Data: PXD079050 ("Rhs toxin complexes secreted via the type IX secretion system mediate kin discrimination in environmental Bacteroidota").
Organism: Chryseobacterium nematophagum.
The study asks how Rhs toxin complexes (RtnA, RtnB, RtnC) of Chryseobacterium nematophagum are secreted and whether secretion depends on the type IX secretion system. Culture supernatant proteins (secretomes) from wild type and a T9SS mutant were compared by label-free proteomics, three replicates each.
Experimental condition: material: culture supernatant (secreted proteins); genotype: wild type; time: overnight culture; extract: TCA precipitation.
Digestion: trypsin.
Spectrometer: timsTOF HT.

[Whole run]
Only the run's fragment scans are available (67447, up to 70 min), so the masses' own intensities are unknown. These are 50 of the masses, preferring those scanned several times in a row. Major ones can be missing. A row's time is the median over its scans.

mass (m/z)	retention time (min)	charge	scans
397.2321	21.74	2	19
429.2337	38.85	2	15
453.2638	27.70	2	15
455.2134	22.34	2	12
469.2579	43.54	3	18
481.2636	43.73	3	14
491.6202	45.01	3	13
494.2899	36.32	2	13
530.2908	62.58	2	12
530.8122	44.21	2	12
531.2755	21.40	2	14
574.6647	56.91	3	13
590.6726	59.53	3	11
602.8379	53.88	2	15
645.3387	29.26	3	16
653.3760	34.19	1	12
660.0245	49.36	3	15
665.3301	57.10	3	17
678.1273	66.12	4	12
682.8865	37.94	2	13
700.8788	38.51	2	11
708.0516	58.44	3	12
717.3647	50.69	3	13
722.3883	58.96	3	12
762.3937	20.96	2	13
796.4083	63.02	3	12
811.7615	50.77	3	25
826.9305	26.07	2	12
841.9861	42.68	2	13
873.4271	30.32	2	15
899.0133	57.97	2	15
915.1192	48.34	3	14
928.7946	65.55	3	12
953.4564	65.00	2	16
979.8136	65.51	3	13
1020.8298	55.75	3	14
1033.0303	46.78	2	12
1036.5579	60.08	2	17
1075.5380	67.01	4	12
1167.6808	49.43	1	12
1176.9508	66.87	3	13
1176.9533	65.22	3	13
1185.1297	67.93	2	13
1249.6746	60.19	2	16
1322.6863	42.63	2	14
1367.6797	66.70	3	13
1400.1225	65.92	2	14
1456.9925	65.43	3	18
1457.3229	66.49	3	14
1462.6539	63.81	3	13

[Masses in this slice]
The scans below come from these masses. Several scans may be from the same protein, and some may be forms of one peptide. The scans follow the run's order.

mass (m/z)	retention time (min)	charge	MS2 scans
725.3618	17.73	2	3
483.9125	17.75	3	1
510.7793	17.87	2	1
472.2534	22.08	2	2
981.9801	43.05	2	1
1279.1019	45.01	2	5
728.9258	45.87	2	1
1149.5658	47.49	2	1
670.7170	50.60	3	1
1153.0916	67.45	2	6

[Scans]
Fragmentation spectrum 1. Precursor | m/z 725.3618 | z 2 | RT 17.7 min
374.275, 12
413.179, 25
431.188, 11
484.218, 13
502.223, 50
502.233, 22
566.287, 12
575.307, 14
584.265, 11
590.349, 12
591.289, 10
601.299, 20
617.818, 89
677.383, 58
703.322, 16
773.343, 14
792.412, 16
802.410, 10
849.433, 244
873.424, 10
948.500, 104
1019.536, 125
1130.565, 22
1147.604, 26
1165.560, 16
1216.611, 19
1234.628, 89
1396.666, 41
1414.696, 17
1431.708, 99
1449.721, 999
Matched peaks:
m/z 374.275: y3 +KVK
m/z 590.349: y5 +TD
m/z 677.383: y6 +S
m/z 792.412: y7 +D
m/z 849.433: y8 +G
m/z 948.500: y9 +V
m/z 1019.536: y10 +A
m/z 1147.604: y11 +Q
m/z 1234.628: y12 +S
m/z 617.818: y12²⁺
m/z 431.188: b4
m/z 502.223: b5 +A
m/z 601.299: b6 +V
m/z 773.343: b8 +GD
m/z 1130.565: y11-NH3
m/z 1216.611: y12-H2O
m/z 413.179: b4-H2O
m/z 484.218: b5-H2O
m/z 584.265: b6-NH3
m/z 1449.721: precursor
Best hit: SQSQAVGDSTDKVK
How sure: 99%
Competing matches: none in contention
From: Chaperonin GroEL (groL, A0A3M7L5K1)

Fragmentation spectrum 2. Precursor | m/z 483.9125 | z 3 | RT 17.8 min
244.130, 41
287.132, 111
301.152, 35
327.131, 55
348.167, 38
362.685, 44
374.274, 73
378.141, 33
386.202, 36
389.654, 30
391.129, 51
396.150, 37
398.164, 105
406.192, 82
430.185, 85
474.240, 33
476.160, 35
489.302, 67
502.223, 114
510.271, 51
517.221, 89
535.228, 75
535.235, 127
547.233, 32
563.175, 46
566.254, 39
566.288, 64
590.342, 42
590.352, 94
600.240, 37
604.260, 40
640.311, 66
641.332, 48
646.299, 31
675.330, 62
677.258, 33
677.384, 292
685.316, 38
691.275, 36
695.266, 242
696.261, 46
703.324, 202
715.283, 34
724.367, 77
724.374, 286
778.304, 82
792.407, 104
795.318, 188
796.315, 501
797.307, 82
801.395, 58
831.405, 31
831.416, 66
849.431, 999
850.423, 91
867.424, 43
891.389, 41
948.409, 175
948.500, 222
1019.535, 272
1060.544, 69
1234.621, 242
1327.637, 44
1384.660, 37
Same neutral mass as scan 1, at another charge and at about the same time. Recurring here: scan 1's y3, y5, y6, y7, y8, y9, y10 and y12.
Matched peaks:
m/z 374.274: y3 +KVK
m/z 489.302: y4 +D
m/z 590.352: y5 +T
m/z 677.384: y6 +S
m/z 792.407: y7 +D
m/z 849.431: y8 +G
m/z 948.500: y9 +V
m/z 1019.535: y10 +A
m/z 510.271: y10²⁺
m/z 1234.621: y12 +SQ
m/z 502.223: b5
m/z 831.416: y8-H2O
m/z 640.311: b7-H2O
m/z 287.132: int(SQA)
m/z 386.202: int(SQAV)
Best hit: SQSQAVGDSTDKVK
How sure: 99%
Competing matches: none in contention
From: Chaperonin GroEL (groL, A0A3M7L5K1)

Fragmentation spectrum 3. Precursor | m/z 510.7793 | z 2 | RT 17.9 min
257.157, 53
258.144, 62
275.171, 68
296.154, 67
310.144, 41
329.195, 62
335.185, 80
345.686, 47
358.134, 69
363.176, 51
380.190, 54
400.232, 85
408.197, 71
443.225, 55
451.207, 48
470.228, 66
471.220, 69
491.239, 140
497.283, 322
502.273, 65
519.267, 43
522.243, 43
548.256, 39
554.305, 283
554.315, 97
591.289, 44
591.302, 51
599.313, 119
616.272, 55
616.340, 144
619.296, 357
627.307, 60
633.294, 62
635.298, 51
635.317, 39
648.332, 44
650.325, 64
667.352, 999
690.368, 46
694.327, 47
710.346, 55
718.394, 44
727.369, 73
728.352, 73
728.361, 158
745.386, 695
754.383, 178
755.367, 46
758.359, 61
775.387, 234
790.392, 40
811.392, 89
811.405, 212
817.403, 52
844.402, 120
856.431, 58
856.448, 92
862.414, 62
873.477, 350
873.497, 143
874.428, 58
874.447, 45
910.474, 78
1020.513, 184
Matched peaks:
m/z 275.171: y2 +QK
m/z 616.340: y5 +NNI
m/z 745.386: y6 +E
m/z 873.477: y7 +K
m/z 633.294: b5
m/z 874.447: b7 +IQ
m/z 258.144: y2-NH3
m/z 599.313: y5-NH3
m/z 727.369: y6-H2O
m/z 856.448: y7-NH3
m/z 616.272: b5-NH3
m/z 728.361: b6-H2O
m/z 856.431: b7-H2O
m/z 502.273: precursor-NH3²⁺
m/z 358.134: int(ENN)
m/z 471.220: int(ENNI)
Best hit: FKENNIQK
How sure: 99%
Competing matches: none in contention
From: Arginine--tRNA ligase (argS, A0A3M7L5K2)

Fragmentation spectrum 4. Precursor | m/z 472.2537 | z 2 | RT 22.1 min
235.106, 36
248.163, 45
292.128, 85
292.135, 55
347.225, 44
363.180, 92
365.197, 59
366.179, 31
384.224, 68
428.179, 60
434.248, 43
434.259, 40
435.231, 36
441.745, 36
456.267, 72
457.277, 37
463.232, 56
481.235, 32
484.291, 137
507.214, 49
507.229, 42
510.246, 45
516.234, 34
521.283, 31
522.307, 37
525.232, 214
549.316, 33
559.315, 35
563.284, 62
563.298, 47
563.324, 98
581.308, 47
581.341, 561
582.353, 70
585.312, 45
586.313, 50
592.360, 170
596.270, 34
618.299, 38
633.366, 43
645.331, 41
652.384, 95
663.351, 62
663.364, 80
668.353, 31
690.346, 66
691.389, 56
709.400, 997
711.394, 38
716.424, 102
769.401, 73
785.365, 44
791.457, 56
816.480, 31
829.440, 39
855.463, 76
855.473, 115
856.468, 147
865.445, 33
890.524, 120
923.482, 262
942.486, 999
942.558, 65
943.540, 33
Matched peaks:
m/z 248.163: y2 +TK
m/z 347.225: y3 +V
m/z 484.291: y4 +H
m/z 581.341: y5 +P
m/z 652.384: y6 +A
m/z 709.400: y7 +G
m/z 856.468: y8 +F
m/z 235.106: b2 +SF
m/z 292.128: b3 +G
m/z 563.324: y5-H2O
m/z 691.389: y7-H2O
m/z 363.180: int(GAPH)
Best hit: SFGAPHVTK
How sure: 99%
Competing matches: none in contention
From: Chaperonin GroEL (groL, A0A3M7L5K1)

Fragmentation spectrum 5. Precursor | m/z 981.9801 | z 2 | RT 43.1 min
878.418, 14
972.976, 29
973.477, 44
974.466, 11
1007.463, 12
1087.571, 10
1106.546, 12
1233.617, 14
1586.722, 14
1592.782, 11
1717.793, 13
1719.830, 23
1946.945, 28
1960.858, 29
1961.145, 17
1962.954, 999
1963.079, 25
Matched peaks:
m/z 878.418: y8
m/z 1007.463: y9 +E
m/z 1106.546: y10 +V
m/z 1586.722: b14
m/z 1717.793: b15 +M
m/z 972.976: precursor-H2O²⁺
m/z 973.477: precursor-NH3²⁺
m/z 1962.954: precursor
Best hit: EIELEDKVENMGAQMVK
How sure: 90%
Competing matches: none in contention
From: Chaperonin GroEL (groL, A0A3M7L5K1)

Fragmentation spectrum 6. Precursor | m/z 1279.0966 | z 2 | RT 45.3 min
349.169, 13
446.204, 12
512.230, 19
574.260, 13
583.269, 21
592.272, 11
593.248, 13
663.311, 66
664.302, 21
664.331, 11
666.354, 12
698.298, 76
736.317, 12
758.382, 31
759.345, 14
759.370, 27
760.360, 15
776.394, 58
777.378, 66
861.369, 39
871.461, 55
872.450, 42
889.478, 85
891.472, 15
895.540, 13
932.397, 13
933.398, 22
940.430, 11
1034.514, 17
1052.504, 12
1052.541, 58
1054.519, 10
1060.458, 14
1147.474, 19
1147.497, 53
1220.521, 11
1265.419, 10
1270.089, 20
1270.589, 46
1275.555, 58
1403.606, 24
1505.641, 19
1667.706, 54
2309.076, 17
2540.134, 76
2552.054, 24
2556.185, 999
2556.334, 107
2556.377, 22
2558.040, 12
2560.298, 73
Matched peaks: no ion series assigned
Best hit: unidentified
Seems to contain ions of: TFNTQAIIYTQGASQAYDAYDSK/2 at m/z 1278.60, with y3 349.169, y5 583.269, b5 592.272, b6 663.311, y6 698.298, b7 776.394, b8 889.478, y8 932.397, b9 1052.541, y9 1060.458, y10 1147.497, y12 1275.555, y13 1403.606

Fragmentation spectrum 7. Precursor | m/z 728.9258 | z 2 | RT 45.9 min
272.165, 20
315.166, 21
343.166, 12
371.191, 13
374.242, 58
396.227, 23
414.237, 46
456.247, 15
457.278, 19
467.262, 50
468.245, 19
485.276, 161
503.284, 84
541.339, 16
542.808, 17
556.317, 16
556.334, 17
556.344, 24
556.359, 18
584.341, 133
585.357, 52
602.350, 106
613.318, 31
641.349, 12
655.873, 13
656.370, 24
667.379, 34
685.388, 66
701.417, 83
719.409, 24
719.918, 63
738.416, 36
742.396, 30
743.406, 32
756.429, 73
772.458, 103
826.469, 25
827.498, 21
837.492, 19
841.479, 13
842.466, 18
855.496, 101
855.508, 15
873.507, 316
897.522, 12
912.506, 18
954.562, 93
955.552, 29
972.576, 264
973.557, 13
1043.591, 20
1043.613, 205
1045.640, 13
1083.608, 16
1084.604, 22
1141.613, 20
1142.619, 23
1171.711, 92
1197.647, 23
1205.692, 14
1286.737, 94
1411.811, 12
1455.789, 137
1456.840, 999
Matched peaks:
m/z 374.242: y3 +NLK
m/z 503.284: y4 +E
m/z 602.350: y5 +V
m/z 701.417: y6 +V
m/z 772.458: y7 +A
m/z 873.507: y8 +T
m/z 972.576: y9 +V
m/z 1043.613: y10 +A
m/z 1171.711: y11 +K
m/z 1286.737: y12 +D
m/z 414.237: b4
m/z 485.276: b5 +A
m/z 584.341: b6 +V
m/z 685.388: b7 +T
m/z 756.429: b8 +A
m/z 855.496: b9 +V
m/z 954.562: b10 +V
m/z 1083.608: b11 +E
m/z 1197.647: b12 +N
m/z 655.873: b13²⁺ +L
m/z 955.552: y9-NH3
m/z 396.227: b4-H2O
m/z 467.262: b5-H2O
m/z 468.245: b5-NH3
m/z 667.379: b7-H2O
m/z 738.416: b8-H2O
m/z 837.492: b9-H2O
m/z 457.278: a5
m/z 556.344: a6
m/z 827.498: a9
m/z 719.918: precursor-H2O²⁺
m/z 1456.840: precursor
m/z 315.166: int(DKA)
m/z 456.247: int(VENL)
m/z 1084.604: b11 M+1
Best hit: GIDKAVTAVVENLK
How sure: 99%
Competing matches: none in contention
From: Chaperonin GroEL (groL, A0A3M7L5K1)

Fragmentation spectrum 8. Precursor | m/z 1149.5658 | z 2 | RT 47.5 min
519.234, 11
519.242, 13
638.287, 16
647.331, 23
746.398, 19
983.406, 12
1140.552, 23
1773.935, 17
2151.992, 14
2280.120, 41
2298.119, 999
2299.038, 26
Matched peaks:
m/z 519.242: y4
m/z 647.331: y5 +K
m/z 746.398: y6 +V
m/z 1773.935: y15
m/z 638.287: b5
m/z 983.406: b8 +TED
m/z 2151.992: b18
m/z 1140.552: precursor-H2O²⁺
m/z 2298.119: precursor
Best hit: MYTELTEDTLQNIVKENEK
How sure: 90%
Competing matches: none in contention
From: Thioredoxin (D1632_09925, A0A3M7LCF5)

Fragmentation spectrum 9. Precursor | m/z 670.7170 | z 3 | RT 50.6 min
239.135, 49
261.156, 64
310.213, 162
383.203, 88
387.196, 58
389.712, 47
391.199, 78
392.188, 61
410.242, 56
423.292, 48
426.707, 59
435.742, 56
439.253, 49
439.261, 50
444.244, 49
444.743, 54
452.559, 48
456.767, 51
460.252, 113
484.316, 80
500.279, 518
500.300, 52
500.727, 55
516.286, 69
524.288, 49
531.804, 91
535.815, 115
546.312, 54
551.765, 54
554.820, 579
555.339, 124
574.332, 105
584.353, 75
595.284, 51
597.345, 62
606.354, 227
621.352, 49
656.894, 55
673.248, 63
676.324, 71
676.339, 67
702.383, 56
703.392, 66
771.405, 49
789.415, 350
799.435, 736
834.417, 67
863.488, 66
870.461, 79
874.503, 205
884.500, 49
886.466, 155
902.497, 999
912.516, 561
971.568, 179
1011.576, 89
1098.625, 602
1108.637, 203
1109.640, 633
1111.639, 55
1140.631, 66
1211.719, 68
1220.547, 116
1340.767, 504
Matched peaks:
m/z 261.156: y3 +GGK
m/z 460.252: y5 +AQ
m/z 799.435: y8 +EPI
m/z 912.516: y9 +L
m/z 456.767: y9²⁺
m/z 1011.576: y10 +V
m/z 1108.637: y11 +P
m/z 554.820: y11²⁺
m/z 676.339: b6
m/z 789.415: b7 +L
m/z 902.497: b8 +L
m/z 500.279: b9²⁺ +P
m/z 1098.625: b10 +V
m/z 1211.719: b11 +L
m/z 606.354: b11²⁺
m/z 1340.767: b12 +E
m/z 546.312: y11-NH3²⁺
m/z 771.405: b7-H2O
m/z 884.500: b8-H2O
m/z 597.345: b11-H2O²⁺
m/z 874.503: a8
m/z 310.213: int(LPV)
m/z 410.242: int(PIAQ)
m/z 439.253: int(PVLE)
m/z 484.316: int(KELL)
Best hit: ISSMKELLPVLEPIAQGGK
How sure: 99%
Competing matches: none in contention
From: Chaperonin GroEL (groL, A0A3M7L5K1)

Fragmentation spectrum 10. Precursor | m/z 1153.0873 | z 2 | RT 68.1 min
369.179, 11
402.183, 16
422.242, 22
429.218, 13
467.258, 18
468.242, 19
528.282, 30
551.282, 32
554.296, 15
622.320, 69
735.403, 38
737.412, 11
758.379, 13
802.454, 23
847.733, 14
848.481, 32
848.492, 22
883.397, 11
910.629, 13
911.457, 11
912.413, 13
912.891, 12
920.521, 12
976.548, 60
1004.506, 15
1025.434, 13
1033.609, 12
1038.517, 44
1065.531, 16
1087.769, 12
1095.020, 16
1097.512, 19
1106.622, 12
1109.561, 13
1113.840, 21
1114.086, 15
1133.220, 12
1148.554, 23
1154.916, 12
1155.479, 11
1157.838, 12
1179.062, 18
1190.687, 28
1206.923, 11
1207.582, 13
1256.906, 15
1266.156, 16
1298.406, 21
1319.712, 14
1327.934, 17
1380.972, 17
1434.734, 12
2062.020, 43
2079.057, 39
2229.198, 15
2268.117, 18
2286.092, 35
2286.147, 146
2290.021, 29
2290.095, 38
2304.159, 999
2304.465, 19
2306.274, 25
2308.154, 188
Matched peaks:
m/z 422.242: y4
m/z 551.282: y5 +E
m/z 622.320: y6 +A
m/z 735.403: y7 +I
m/z 848.492: y8 +L
m/z 976.548: y10 +GA
m/z 1190.687: y12 +TI
m/z 1319.712: y13 +E
m/z 1434.734: y14 +D
m/z 369.179: b4-NH3
m/z 467.258: b5-H2O
m/z 468.242: b5-NH3
m/z 554.296: b6-H2O
Best hit: QVASVSANNDETIGALIAEAFGK
How sure: 90%
Competing matches: none in contention
From: Chaperonin GroEL (groL, A0A3M7L5K1)

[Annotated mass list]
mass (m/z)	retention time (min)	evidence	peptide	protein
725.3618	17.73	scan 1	SQSQAVGDSTDKVK	groL
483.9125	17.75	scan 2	SQSQAVGDSTDKVK	groL
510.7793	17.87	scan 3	FKENNIQK	argS
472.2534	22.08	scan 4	SFGAPHVTK	groL
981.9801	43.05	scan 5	EIELEDKVENMGAQMVK	groL
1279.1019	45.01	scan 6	unlabelled	-
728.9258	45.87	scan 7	GIDKAVTAVVENLK	groL
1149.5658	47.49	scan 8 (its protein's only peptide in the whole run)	MYTELTEDTLQNIVKENEK	Thioredoxin (A0A3M7LCF5) (rests on one peptide)
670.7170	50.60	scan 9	ISSMKELLPVLEPIAQGGK	groL
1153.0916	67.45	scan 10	QVASVSANNDETIGALIAEAFGK	groL

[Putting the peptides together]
- Scans 1, 2, 4, 5, 7, 9 and 10: 6 peptides of Chaperonin GroEL (groL, A0A3M7L5K1). These scans cover residues 42-50, 58-74, 118-168 and 227-245 of its 541 residues.